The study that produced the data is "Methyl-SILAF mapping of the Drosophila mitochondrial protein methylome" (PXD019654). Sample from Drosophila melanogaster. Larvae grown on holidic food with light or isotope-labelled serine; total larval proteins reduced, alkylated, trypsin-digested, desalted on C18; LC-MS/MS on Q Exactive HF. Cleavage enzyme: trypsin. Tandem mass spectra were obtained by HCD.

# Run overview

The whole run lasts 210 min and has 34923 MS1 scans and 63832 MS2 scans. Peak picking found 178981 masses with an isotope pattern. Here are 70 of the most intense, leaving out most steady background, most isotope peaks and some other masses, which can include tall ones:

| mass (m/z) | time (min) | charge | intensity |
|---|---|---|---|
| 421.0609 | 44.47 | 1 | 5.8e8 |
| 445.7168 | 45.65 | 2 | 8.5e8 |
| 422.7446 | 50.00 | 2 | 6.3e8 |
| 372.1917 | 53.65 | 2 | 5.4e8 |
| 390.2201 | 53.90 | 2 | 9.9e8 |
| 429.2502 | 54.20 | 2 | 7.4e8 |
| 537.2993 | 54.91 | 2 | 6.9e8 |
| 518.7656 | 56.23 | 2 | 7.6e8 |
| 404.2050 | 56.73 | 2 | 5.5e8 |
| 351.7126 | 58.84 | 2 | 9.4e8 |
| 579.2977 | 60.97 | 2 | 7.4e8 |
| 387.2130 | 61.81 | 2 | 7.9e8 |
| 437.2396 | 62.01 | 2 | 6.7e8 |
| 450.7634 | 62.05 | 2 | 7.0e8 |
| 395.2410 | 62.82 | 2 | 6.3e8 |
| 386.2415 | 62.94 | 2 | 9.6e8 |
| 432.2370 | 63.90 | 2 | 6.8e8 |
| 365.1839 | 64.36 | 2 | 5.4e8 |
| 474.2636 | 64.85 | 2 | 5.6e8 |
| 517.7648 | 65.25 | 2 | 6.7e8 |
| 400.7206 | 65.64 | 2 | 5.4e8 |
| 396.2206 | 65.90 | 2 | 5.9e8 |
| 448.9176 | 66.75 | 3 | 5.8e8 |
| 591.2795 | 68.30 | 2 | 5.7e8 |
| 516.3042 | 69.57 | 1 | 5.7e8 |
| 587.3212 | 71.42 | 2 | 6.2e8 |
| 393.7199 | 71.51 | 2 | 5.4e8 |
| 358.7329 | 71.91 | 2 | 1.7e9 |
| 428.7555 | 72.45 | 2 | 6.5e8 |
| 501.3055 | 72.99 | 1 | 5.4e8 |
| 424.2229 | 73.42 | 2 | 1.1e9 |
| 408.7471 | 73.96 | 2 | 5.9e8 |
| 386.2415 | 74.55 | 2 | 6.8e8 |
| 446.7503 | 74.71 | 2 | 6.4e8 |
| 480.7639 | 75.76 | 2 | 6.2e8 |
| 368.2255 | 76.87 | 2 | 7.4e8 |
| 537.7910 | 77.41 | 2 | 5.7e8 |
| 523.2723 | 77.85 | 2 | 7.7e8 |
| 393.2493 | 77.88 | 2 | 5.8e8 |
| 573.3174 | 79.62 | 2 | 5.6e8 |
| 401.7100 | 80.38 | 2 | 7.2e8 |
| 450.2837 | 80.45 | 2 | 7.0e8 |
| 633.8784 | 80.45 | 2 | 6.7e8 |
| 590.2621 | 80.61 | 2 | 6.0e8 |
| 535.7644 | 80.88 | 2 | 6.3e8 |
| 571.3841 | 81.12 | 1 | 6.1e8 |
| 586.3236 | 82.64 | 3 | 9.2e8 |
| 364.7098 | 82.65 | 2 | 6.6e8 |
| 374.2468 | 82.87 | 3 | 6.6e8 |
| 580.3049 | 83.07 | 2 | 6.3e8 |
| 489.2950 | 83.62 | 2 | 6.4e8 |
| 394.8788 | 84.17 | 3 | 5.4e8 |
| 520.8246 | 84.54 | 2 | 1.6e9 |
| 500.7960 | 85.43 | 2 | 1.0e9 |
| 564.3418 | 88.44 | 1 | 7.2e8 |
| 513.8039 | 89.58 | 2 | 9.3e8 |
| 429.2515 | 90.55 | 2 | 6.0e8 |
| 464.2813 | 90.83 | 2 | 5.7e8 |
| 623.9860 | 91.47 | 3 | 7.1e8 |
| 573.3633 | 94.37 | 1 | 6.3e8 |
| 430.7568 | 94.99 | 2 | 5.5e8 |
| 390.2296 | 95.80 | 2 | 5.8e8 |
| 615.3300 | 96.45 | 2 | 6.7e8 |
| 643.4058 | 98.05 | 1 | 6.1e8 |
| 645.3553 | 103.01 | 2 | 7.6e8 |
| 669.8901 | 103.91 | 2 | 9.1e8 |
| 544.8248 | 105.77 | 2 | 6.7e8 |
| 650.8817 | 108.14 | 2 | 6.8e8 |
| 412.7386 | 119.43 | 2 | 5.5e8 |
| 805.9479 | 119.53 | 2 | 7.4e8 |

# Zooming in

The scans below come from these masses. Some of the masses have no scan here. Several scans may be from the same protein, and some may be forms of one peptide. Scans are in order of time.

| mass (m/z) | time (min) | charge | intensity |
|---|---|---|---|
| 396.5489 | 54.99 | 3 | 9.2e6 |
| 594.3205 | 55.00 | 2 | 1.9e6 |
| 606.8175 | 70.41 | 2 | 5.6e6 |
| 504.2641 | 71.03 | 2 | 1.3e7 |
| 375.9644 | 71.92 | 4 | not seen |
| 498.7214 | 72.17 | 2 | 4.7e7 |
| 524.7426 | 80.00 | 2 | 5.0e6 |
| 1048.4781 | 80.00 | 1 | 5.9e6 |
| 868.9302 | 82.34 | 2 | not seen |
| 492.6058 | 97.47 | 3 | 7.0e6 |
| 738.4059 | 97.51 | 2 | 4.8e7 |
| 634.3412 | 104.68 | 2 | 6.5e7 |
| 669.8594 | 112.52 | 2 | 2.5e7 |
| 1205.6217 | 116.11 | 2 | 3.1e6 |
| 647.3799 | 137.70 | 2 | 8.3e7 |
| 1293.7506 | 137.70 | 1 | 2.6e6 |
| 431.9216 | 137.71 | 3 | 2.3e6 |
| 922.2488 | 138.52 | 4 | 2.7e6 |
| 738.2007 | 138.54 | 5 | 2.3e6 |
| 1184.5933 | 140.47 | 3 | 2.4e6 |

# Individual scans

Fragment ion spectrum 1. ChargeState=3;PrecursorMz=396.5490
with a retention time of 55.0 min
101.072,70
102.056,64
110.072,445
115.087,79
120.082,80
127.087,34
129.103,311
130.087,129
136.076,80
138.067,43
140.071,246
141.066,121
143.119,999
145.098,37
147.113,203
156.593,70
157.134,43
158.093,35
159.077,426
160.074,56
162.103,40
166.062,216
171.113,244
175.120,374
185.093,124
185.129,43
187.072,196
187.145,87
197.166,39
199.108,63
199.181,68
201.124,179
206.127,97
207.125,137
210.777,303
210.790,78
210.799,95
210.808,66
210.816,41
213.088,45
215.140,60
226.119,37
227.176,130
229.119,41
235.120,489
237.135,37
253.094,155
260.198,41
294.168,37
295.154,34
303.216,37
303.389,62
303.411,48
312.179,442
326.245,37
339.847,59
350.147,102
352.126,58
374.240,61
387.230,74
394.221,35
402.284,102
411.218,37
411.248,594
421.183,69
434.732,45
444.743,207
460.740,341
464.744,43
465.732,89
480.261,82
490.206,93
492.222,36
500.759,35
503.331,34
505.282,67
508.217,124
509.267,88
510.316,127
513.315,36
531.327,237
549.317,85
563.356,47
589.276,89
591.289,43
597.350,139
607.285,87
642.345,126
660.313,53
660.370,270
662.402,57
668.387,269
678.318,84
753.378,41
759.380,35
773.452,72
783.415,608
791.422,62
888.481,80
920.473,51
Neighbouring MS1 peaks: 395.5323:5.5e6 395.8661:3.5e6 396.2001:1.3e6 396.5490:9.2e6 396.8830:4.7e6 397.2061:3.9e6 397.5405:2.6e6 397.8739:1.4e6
Ion assignments:
175.12: y1 +R
312.18: y2 +H
156.59: y2²⁺
411.25: y3 +V
206.13: y3²⁺
510.32: y4 +V
597.35: y5 +S
668.39: y6 +A
783.42: y7 +D
920.47: y8 +H
460.74: y8²⁺
509.27: y9²⁺ +P
339.85: y9³⁺
171.11: b2 +GL
591.29: b6
678.32: b7 +S
158.09: y1-NH3
294.17: y2-H2O
295.15: y2-NH3
394.22: y3-NH3
660.31: b7-H2O
759.38: b8-H2O
143.12: a2
141.07: int(AS-H2O)
159.08: int(AS)
187.07: int(DA)
207.13: int(PH-CO)
235.12: int(PH)
237.14: int(VH)
253.09: int(HD)
350.15: int(PHD)
421.18: int(PHDA)
508.22: int(PHDAS)
607.29: int(PHDASV)
110.07: imm. H
Call: GLPHDASVVHR
Confidence in the match: 0.99
From: aldehyde dehydrogenase (NAD(+)) (Aldh7A1, Q8SXQ1)

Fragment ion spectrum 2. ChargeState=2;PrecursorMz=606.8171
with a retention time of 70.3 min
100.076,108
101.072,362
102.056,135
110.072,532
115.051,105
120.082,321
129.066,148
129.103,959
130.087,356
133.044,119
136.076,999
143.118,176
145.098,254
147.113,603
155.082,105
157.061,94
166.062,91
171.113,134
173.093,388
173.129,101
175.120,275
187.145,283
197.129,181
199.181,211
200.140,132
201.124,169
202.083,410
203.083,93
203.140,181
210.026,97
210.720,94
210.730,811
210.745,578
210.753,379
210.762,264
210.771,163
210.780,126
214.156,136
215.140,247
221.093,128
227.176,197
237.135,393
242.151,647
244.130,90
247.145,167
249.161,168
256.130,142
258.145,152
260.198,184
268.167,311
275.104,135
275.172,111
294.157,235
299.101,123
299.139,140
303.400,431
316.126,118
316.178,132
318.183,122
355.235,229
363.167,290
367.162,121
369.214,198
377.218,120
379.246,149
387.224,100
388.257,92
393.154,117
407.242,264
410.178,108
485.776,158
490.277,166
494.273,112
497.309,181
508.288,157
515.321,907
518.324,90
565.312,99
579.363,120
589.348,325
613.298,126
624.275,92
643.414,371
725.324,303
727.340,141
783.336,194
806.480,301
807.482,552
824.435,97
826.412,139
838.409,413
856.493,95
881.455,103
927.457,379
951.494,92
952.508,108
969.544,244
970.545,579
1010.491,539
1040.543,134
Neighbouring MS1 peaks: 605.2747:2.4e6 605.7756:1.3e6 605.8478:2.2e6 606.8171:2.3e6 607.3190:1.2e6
Ion assignments:
203.14: y2 +LA
613.30: y6
727.34: y7 +N
826.41: y8 +V
927.46: y9 +T
1040.54: y10 +I
173.09: b2 +AT
387.22: b4 +IT
824.44: b8
881.46: b9 +G
1010.49: b10 +E
155.08: b2-H2O
268.17: b3-H2O
369.21: b4-H2O
145.10: a2
102.06: imm. E
110.07: imm. H
Call: ATITVNHSGELA
Confidence in the match: 0.99
From: aldehyde dehydrogenase (NAD(+)) (Aldh7A1, Q8SXQ1)

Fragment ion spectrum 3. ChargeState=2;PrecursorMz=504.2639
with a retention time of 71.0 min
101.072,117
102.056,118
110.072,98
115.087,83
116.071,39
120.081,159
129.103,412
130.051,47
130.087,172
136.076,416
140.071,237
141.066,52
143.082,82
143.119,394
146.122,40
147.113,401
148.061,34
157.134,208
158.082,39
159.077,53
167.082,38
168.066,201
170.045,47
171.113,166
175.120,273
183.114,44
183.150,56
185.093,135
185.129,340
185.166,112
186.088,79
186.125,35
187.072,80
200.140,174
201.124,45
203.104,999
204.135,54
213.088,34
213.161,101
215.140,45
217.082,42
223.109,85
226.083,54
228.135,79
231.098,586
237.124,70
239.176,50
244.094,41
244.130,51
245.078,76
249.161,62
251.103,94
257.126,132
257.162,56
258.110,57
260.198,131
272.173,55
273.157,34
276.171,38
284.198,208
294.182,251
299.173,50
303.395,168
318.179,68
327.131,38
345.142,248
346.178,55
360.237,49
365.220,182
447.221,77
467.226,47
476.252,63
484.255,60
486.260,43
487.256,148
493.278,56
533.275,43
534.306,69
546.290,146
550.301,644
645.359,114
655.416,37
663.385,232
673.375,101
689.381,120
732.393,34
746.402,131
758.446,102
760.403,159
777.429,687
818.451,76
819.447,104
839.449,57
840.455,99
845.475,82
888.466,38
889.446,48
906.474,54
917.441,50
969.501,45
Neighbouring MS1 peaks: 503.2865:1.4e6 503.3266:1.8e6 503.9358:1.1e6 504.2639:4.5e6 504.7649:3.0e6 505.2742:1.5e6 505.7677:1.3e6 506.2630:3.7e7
Ion assignments:
147.11: y1 +K
294.18: y2 +F
365.22: y3 +A
493.28: y4 +Q
550.30: y5 +G
663.39: y6 +I
777.43: y7 +N
906.47: y8 +E
231.10: b2 +TE
345.14: b3 +N
129.10: y1-H2O
130.09: y1-NH3
276.17: y2-H2O
476.25: y4-NH3
533.28: y5-NH3
760.40: y7-NH3
888.47: y8-H2O
889.45: y8-NH3
213.09: b2-H2O
327.13: b3-H2O
203.10: a2
257.13: int(GQA)
299.17: int(IGQ)
101.07: imm. Q
102.06: imm. E
120.08: imm. F
Call: TENIGQAFK
Confidence in the match: 0.99
From: aldehyde dehydrogenase (NAD(+)) (Aldh7A1, Q8SXQ1)

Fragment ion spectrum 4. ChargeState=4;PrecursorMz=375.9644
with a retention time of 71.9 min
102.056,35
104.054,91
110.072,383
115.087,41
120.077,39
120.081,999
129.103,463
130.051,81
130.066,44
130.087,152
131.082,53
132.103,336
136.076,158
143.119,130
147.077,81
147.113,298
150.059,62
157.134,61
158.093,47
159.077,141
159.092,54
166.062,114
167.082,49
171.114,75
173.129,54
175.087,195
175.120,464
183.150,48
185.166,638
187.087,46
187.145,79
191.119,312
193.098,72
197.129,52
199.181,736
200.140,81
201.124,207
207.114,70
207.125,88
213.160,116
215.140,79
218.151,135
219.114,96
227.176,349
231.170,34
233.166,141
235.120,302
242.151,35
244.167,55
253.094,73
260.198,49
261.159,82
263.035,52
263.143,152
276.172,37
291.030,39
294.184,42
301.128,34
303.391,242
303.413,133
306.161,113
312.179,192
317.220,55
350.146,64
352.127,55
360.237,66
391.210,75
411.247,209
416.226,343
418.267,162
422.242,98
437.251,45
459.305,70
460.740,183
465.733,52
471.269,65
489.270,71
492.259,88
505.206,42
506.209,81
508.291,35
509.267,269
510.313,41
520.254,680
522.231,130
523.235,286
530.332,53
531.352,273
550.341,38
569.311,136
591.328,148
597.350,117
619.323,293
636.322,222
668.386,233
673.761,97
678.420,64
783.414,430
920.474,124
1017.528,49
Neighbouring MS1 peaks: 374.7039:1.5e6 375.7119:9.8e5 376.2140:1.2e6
Against scan 1, the neutral mass is about 313.20 Da heavier. Shared peaks include that scan's y3, y4, y5, y6, y7, y8, y8²⁺ and y9²⁺.
Ion assignments:
175.12: y1 +R
312.18: y2 +H
411.25: y3 +V
510.31: y4 +V
597.35: y5 +S
668.39: y6 +A
783.41: y7 +D
920.47: y8 +H
460.74: y8²⁺
1017.53: y9 +P
509.27: y9²⁺
213.16: b2 +VI
158.09: y1-NH3
185.17: a2
350.15: int(PHD)
110.07: imm. H
Call: VITGLPHDASVVHR
Confidence in the match: 0.99
From: aldehyde dehydrogenase (NAD(+)) (Aldh7A1, Q8SXQ1)

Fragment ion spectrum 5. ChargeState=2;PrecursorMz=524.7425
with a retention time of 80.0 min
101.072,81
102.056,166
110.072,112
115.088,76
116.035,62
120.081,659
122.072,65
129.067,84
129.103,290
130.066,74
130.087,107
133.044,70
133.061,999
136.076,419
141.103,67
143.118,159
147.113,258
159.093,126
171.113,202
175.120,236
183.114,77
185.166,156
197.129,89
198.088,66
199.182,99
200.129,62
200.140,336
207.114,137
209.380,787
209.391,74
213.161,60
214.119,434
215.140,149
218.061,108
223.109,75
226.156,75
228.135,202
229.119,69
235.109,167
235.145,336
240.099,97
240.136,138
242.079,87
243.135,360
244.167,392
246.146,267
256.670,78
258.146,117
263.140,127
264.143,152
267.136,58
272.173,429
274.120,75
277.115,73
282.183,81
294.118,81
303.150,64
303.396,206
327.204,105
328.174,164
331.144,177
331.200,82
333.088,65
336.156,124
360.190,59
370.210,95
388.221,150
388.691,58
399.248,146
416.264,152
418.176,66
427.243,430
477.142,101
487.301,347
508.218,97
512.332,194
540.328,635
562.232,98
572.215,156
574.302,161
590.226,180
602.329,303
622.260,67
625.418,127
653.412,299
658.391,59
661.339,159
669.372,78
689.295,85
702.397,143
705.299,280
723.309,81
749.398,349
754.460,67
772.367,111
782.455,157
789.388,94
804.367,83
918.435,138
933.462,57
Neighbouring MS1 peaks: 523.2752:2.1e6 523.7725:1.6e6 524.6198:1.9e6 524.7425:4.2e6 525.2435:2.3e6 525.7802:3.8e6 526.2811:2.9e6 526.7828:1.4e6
Ion assignments:
133.06: y1 +N
246.15: y2 +I
360.19: y3 +N
789.39: y7
477.14: b5
590.23: b6 +I
689.30: b7 +V
116.04: y1-NH3
228.14: y2-H2O
229.12: y2-NH3
772.37: y7-NH3
242.08: b3-H2O
572.22: b6-H2O
562.23: a6
133.04: imm. C(cam)
Call: GSDC[Carbamidomethyl]GIVNIN
Confidence in the match: 0.90
From: aldehyde dehydrogenase (NAD(+)) (Aldh7A1, Q8SXQ1)

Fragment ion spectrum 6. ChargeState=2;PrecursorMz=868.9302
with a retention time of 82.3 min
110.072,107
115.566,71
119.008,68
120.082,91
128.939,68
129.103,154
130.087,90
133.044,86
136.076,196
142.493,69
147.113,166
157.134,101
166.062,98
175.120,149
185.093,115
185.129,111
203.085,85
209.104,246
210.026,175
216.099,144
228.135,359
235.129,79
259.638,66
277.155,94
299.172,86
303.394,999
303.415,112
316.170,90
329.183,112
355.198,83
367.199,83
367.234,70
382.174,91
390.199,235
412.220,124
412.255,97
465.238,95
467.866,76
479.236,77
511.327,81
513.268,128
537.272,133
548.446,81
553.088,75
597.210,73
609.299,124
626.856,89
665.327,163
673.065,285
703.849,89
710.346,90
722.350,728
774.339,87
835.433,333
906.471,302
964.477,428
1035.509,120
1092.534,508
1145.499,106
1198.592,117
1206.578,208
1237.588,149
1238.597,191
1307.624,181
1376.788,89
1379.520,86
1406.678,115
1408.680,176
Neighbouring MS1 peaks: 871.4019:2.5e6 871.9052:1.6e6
Ion assignments:
147.11: y1 +K
390.20: y4 +GGE
537.27: y5 +F
665.33: y7 +GA
722.35: y8 +G
835.43: y9 +I
964.48: y10 +E
1035.51: y11 +A
1092.53: y12 +G
1206.58: y13 +N
1307.62: y14 +T
1408.68: y15 +T
228.14: b2 +IN
329.18: b3 +T
129.10: y1-H2O
130.09: y1-NH3
412.22: b4-H2O
513.27: b5-H2O
299.17: int(IGGA)
120.08: imm. F
Call: INTTTNGAEIGGAFGGEK
Confidence in the match: 0.99
From: aldehyde dehydrogenase (NAD(+)) (Aldh7A1, Q8SXQ1)

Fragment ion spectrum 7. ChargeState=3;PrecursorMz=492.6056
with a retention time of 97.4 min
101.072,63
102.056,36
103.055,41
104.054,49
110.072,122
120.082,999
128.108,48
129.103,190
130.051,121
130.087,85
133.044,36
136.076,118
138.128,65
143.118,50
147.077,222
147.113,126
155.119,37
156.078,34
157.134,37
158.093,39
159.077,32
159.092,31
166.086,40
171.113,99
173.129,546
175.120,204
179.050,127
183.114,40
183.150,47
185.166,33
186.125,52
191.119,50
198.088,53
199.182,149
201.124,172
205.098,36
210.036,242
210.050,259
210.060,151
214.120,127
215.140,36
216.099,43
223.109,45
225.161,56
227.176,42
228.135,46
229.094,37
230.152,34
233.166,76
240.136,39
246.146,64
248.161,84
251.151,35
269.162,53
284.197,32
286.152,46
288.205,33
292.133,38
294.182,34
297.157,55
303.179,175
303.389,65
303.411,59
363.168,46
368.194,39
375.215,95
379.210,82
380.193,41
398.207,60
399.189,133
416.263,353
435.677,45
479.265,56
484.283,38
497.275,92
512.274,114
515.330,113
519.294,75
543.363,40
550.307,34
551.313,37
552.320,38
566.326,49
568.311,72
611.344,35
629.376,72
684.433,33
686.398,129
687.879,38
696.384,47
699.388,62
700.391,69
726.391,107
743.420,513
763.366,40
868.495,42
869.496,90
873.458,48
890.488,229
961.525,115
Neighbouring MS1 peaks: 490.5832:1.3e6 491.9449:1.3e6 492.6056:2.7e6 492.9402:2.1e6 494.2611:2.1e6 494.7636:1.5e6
Ion assignments:
175.12: y1 +R
303.18: y2 +Q
416.26: y3 +I
515.33: y4 +V
629.38: y5 +N
686.40: y6 +G
743.42: y7 +G
890.49: y8 +F
961.53: y9 +A
201.12: b2 +SL
158.09: y1-NH3
286.15: y2-NH3
726.39: y7-NH3
873.46: y8-NH3
183.11: b2-H2O
240.14: b3-H2O
297.16: b4-H2O
398.21: b5-H2O
497.28: b6-H2O
568.31: b7-H2O
173.13: a2
230.15: a3
143.12: int(LG-CO)
159.08: int(GT)
171.11: int(LG)
186.13: int(NV-CO)
198.09: int(GGT-H2O)
205.10: int(FG)
214.12: int(NV)
216.10: int(GGT)
228.14: int(LGG)
229.09: int(GGN)
101.07: imm. Q
120.08: imm. F
Call: SLGGTVAFGGNVIQR
Confidence in the match: 0.99
From: aldehyde dehydrogenase (NAD(+)) (Aldh7A1, Q8SXQ1)

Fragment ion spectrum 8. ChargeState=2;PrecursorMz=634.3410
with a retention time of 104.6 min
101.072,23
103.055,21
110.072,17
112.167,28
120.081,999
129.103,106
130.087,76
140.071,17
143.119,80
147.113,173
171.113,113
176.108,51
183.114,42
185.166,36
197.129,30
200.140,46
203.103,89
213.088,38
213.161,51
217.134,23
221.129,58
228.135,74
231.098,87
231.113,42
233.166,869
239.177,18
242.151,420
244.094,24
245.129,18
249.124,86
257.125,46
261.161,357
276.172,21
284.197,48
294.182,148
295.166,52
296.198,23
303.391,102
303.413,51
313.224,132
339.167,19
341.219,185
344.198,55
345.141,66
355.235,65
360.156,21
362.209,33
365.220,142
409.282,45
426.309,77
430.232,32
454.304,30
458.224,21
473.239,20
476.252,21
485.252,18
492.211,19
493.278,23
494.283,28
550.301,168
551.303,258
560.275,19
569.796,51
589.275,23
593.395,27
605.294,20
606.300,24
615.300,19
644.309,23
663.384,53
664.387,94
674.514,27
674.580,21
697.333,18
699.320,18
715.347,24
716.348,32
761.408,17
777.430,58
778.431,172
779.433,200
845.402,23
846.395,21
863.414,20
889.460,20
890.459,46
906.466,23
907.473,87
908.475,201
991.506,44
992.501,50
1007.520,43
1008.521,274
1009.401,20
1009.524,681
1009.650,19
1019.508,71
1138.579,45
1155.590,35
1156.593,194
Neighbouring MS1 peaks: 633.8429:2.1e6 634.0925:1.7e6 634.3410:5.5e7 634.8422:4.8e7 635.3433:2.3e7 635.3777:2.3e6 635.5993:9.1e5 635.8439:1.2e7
Relative to scan 3, the neutral mass is about 260.15 Da heavier. Recurring here: scan 3's y1, y2, y3, y4, y5, y6, y7 and y8. Shifted by that mass: that scan's b3 to 605.29 (b5 here).
Ion assignments:
147.11: y1 +K
294.18: y2 +F
365.22: y3 +A
493.28: y4 +Q
550.30: y5 +G
663.38: y6 +I
777.43: y7 +N
906.47: y8 +E
1007.52: y9 +T
261.16: b2 +IF
362.21: b3 +T
605.29: b5 +EN
129.10: y1-H2O
130.09: y1-NH3
276.17: y2-H2O
476.25: y4-NH3
344.20: b3-H2O
473.24: b4-H2O
233.17: a2
257.13: int(GQA)
345.14: int(TEN)
458.22: int(TENI)
492.21: int(FTEN)
101.07: imm. Q
120.08: imm. F
Call: IFTENIGQAFK
Confidence in the match: 0.99
From: aldehyde dehydrogenase (NAD(+)) (Aldh7A1, Q8SXQ1)

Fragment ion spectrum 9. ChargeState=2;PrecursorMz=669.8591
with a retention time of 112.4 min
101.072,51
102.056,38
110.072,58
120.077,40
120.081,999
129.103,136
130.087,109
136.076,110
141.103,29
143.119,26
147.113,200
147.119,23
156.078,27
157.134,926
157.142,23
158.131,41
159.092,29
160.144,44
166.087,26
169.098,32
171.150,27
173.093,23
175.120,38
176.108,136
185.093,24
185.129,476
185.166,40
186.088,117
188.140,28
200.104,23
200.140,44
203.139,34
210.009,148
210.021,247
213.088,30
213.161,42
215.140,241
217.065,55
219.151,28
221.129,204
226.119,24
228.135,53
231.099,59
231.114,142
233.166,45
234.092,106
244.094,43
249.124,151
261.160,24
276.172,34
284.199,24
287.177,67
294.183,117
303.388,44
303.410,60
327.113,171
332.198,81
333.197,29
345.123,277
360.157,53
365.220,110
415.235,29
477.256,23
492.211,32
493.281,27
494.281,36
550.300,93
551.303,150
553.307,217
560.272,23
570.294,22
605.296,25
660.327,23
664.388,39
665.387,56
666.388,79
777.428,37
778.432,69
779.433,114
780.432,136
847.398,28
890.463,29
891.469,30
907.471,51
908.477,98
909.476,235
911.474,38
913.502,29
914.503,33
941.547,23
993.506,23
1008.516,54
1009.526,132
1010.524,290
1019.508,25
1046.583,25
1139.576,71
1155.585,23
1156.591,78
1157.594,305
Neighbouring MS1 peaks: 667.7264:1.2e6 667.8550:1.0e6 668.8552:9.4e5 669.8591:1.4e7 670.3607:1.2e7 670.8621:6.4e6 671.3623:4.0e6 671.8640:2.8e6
Against scan 8, this peptide measures about 71.04 Da heavier. Recurring here: scan 8's y1, y2, y3, y4, y5 and y7. Shifted by that mass: scan 8's b2 to 332.20 (b3 here).
Ion assignments:
147.11: y1 +K
294.18: y2 +F
365.22: y3 +A
493.28: y4 +Q
550.30: y5 +G
777.43: y7 +NI
185.13: b2 +AI
332.20: b3 +F
129.10: y1-H2O
130.09: y1-NH3
276.17: y2-H2O
415.24: b4-H2O
157.13: a2
492.21: int(FTEN)
101.07: imm. Q
102.06: imm. E
120.08: imm. F
Call: AIFTENIGQAFK
Confidence in the match: 0.99
From: aldehyde dehydrogenase (NAD(+)) (Aldh7A1, Q8SXQ1)

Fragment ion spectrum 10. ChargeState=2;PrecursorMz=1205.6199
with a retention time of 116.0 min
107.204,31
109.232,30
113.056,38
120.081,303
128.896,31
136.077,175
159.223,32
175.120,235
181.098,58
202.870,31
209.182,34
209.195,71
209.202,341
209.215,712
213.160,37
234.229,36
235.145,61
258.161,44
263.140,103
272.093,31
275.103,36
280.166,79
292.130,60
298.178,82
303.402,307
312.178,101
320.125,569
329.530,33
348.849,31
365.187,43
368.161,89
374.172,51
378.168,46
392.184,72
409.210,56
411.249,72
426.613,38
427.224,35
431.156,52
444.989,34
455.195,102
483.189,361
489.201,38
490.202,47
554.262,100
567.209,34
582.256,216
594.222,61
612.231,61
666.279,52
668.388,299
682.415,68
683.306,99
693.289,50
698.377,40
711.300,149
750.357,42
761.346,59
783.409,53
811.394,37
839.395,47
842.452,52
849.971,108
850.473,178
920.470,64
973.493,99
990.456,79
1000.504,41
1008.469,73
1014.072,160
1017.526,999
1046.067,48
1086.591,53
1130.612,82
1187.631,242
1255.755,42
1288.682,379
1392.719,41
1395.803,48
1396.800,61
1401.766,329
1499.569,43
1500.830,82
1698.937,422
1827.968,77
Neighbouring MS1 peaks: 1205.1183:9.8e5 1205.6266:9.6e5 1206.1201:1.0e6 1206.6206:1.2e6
Ion assignments:
175.12: y1 +R
312.18: y2 +H
411.25: y3 +V
668.39: y6 +ASV
783.41: y7 +D
920.47: y8 +H
1017.53: y9 +P
1130.61: y10 +L
1187.63: y11 +G
1288.68: y12 +T
1401.77: y13 +I
1500.83: y14 +V
1698.94: y16 +PT
849.97: y16²⁺
1827.97: y17 +E
320.13: b3 +DGF
483.19: b4 +Y
582.26: b5 +V
711.30: b6 +E
1008.47: b9 +PTV
1392.72: b13
1000.50: y9-NH3
693.29: b6-H2O
990.46: b9-H2O
292.13: a3
455.20: a4
554.26: a5
683.31: a6
213.16: int(VI)
235.15: int(YV-CO)
263.14: int(YV)
280.17: int(PTV-H2O)
298.18: int(PTV)
368.16: int(GFY)
374.17: int(YVE-H2O)
392.18: int(YVE)
120.08: imm. F
136.08: imm. Y
850.47: y16²⁺ iso1
Call: DGFYVEPTVITGLPHDASVVHR via the M+1 peak
Confidence in the match: 0.99
From: aldehyde dehydrogenase (NAD(+)) (Aldh7A1, Q8SXQ1)

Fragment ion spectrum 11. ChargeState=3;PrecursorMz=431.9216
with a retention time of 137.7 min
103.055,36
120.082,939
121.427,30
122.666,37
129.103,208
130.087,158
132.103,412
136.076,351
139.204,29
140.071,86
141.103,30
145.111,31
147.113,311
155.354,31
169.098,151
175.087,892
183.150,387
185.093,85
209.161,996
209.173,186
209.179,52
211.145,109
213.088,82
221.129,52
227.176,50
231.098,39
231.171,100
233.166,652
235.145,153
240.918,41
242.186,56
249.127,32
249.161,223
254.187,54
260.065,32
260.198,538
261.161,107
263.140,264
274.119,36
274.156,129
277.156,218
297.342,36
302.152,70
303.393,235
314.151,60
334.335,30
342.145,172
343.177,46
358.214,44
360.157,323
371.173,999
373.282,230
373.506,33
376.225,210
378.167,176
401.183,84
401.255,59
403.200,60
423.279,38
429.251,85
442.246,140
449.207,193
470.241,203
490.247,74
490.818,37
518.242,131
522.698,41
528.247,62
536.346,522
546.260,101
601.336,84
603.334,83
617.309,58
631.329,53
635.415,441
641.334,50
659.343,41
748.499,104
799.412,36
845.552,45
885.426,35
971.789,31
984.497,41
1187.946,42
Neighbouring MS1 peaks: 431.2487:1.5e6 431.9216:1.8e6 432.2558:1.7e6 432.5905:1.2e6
Ion assignments:
147.11: y1 +K
260.20: y2 +L
373.28: y3 +I
536.35: y4 +Y
635.42: y5 +V
748.50: y6 +I
845.55: y7 +P
423.28: y7²⁺
231.10: b2 +ET
378.17: b3 +F
449.21: b4 +A
546.26: b5 +P
659.34: b6 +I
129.10: y1-H2O
130.09: y1-NH3
242.19: y2-H2O
213.09: b2-H2O
360.16: b3-H2O
528.25: b5-H2O
641.33: b6-H2O
376.23: int(IVY)
429.25: int(FAPI)
120.08: imm. F
136.08: imm. Y
Call: ETFAPIVYILK
Confidence in the match: 0.99
From: aldehyde dehydrogenase (NAD(+)) (Aldh7A1, Q8SXQ1)

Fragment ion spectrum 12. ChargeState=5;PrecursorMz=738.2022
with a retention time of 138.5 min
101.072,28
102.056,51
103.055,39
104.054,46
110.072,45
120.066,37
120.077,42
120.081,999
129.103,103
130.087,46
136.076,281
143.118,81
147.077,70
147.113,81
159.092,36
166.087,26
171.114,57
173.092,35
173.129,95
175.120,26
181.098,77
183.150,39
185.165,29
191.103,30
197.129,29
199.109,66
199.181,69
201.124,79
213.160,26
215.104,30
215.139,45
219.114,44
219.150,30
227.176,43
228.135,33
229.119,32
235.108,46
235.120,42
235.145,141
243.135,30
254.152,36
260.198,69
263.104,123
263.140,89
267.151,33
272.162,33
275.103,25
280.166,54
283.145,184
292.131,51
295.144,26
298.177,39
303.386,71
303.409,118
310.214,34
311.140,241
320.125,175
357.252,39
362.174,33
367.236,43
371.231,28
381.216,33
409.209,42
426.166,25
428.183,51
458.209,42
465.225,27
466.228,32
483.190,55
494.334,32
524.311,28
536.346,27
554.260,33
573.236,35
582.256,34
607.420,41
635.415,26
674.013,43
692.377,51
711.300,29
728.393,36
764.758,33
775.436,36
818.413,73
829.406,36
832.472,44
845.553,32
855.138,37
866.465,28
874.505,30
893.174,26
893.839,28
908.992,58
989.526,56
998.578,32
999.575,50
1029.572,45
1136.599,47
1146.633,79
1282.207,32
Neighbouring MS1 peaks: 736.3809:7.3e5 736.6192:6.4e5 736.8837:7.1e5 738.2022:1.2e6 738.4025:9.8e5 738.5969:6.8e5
Ion assignments:
147.11: y1 +K
260.20: y2 +L
536.35: y4 +YI
635.42: y5 +V
845.55: y7 +PI
1029.57: y18²⁺
1146.63: y20²⁺ +PH
764.76: y20³⁺
1282.21: y23²⁺ +TGL
855.14: y23³⁺
320.13: b3 +DGF
483.19: b4 +Y
582.26: b5 +V
711.30: b6 +E
129.10: y1-H2O
130.09: y1-NH3
292.13: a3
554.26: a5
254.15: int(ITG-H2O)
272.16: int(ITG)
280.17: int(PTV-H2O)
298.18: int(PTV)
310.21: int(PIV)
371.23: int(VITG)
102.06: imm. E
110.07: imm. H
120.08: imm. F
136.08: imm. Y
Call: DGFYVEPTVITGLPHDASVVHRETFAPIVYILK via the M+3 peak
Confidence in the match: 0.90
From: aldehyde dehydrogenase (NAD(+)) (Aldh7A1, Q8SXQ1)

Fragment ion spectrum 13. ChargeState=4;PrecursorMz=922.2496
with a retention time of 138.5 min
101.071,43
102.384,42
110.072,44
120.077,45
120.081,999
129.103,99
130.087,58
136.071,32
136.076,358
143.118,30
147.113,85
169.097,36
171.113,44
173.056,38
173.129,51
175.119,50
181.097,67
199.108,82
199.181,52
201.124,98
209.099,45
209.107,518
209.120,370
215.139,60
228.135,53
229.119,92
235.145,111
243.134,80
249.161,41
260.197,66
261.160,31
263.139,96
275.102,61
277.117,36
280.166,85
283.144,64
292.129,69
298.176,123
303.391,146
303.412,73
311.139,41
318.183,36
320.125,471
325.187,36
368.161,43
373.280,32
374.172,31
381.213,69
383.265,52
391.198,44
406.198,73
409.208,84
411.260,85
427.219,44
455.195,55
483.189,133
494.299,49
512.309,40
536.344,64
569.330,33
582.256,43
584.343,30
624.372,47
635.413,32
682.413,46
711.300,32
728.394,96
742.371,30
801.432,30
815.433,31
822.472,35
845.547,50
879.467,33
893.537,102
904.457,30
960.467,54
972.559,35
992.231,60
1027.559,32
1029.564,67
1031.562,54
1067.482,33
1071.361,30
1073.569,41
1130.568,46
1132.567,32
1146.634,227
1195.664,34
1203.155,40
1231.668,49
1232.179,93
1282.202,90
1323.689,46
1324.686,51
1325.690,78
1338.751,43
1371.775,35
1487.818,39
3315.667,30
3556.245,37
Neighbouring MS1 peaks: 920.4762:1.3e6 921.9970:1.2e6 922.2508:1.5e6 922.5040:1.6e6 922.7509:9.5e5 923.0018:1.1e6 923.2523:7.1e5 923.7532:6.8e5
Ion assignments:
147.11: y1 +K
260.20: y2 +L
373.28: y3 +I
536.34: y4 +Y
635.41: y5 +V
845.55: y7 +PI
1029.56: y18²⁺
1146.63: y20²⁺ +PH
1203.16: y21²⁺ +L
1231.67: y22²⁺ +G
1282.20: y23²⁺ +T
1338.75: y24²⁺ +I
173.06: b2 +DG
320.13: b3 +F
483.19: b4 +Y
582.26: b5 +V
711.30: b6 +E
129.10: y1-H2O
130.09: y1-NH3
292.13: a3
455.20: a4
280.17: int(PTV-H2O)
298.18: int(PTV)
368.16: int(GFY)
411.26: int(PTVI)
427.22: int(VEPT)
512.31: int(PTVIT)
569.33: int(PTVITG)
110.07: imm. H
120.08: imm. F
136.08: imm. Y
1232.18: y22²⁺ iso1
Call: DGFYVEPTVITGLPHDASVVHRETFAPIVYILK via the M+2 peak
Confidence in the match: 0.99
From: aldehyde dehydrogenase (NAD(+)) (Aldh7A1, Q8SXQ1)

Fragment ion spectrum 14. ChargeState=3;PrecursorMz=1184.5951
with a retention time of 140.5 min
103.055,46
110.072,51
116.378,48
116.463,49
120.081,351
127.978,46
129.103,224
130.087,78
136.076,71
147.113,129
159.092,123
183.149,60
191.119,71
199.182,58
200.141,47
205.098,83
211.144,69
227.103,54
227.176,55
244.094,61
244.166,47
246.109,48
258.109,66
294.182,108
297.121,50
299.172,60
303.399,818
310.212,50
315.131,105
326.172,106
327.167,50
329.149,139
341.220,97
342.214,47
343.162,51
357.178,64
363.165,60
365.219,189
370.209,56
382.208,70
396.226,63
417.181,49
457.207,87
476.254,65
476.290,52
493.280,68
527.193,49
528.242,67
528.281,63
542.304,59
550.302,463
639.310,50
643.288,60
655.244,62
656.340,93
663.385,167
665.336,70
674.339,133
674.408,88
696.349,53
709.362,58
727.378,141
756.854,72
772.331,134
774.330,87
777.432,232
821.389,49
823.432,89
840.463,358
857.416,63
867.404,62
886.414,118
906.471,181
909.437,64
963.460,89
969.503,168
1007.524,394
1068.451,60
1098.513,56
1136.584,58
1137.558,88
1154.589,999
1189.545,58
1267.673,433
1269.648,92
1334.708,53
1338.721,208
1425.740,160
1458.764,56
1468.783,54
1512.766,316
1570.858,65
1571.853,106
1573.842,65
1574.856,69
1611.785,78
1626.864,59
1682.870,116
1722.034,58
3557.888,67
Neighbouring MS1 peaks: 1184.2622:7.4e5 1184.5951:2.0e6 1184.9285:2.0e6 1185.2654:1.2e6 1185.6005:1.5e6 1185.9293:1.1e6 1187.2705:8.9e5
Ion assignments:
147.11: y1 +K
294.18: y2 +F
365.22: y3 +A
493.28: y4 +Q
550.30: y5 +G
663.39: y6 +I
777.43: y7 +N
906.47: y8 +E
1007.52: y9 +T
1154.59: y10 +F
1267.67: y11 +I
1338.72: y12 +A
1425.74: y13 +S
1512.77: y14 +S
1682.87: y16 +GL
200.14: b2 +AK
528.28: b5 +NVD
656.34: b6 +Q
727.38: b7 +A
840.46: b8 +I
969.50: b9 +E
756.85: b13²⁺
1611.79: b14 +V
963.46: b17²⁺ +EQG
129.10: y1-H2O
130.09: y1-NH3
476.25: y4-NH3
1136.58: y10-H2O
396.23: b4-NH3
639.31: b6-NH3
709.36: b7-H2O
823.43: b8-NH3
1098.51: b20-NH3²⁺
244.09: int(DQ)
246.11: int(SSA)
258.11: int(EQ)
299.17: int(QGL)
315.13: int(DQA)
329.15: int(NVD)
342.21: int(KNV)
343.16: int(VDQ)
357.18: int(VEQ)
370.21: int(IGQA)
457.21: int(NVDQ)
120.08: imm. F
159.09: imm. W
Call: AKNVDQAIEWNNEVEQGLSSAIFTENIGQAFK via the M+1 peak
Confidence in the match: 0.99
From: aldehyde dehydrogenase (NAD(+)) (Aldh7A1, Q8SXQ1)

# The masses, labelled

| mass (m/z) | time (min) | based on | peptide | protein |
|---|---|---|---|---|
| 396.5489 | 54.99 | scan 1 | GLPHDASVVHR | Aldh7A1 |
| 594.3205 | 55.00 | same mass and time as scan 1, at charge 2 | GLPHDASVVHR | Aldh7A1 |
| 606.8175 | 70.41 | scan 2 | ATITVNHSGELA | Aldh7A1 |
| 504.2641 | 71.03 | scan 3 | TENIGQAFK | Aldh7A1 |
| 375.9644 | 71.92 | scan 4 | VITGLPHDASVVHR | Aldh7A1 |
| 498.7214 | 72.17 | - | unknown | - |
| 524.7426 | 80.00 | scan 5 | GSDC[Carbamidomethyl]GIVNIN | Aldh7A1 |
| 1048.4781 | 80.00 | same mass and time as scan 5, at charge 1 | GSDC[Carbamidomethyl]GIVNIN | Aldh7A1 |
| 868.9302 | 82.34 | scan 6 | INTTTNGAEIGGAFGGEK | Aldh7A1 |
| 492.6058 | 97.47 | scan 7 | SLGGTVAFGGNVIQR | Aldh7A1 |
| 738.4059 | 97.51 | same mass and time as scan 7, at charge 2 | SLGGTVAFGGNVIQR | Aldh7A1 |
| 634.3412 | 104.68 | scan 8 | IFTENIGQAFK | Aldh7A1 |
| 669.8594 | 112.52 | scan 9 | AIFTENIGQAFK | Aldh7A1 |
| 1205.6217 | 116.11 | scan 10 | DGFYVEPTVITGLPHDASVVHR via the M+1 peak | Aldh7A1 |
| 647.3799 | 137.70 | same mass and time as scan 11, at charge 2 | ETFAPIVYILK | Aldh7A1 |
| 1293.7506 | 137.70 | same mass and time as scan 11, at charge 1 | ETFAPIVYILK | Aldh7A1 |
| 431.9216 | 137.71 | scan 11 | ETFAPIVYILK | Aldh7A1 |
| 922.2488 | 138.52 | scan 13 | DGFYVEPTVITGLPHDASVVHRETFAPIVYILK via the M+2 peak | Aldh7A1 |
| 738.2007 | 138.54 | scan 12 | DGFYVEPTVITGLPHDASVVHRETFAPIVYILK via the M+3 peak | Aldh7A1 |
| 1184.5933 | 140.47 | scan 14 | AKNVDQAIEWNNEVEQGLSSAIFTENIGQAFK via the M+1 peak | Aldh7A1 |

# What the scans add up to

- Scans 1, 2, 3, 4, 5, 6, 7, 8, 9, 10, 11, 12, 13 and 14: 13 peptides of aldehyde dehydrogenase (NAD(+)) (Aldh7A1, Q8SXQ1). These scans cover residues 389-468, 474-499 and 519-530 of its 540 residues.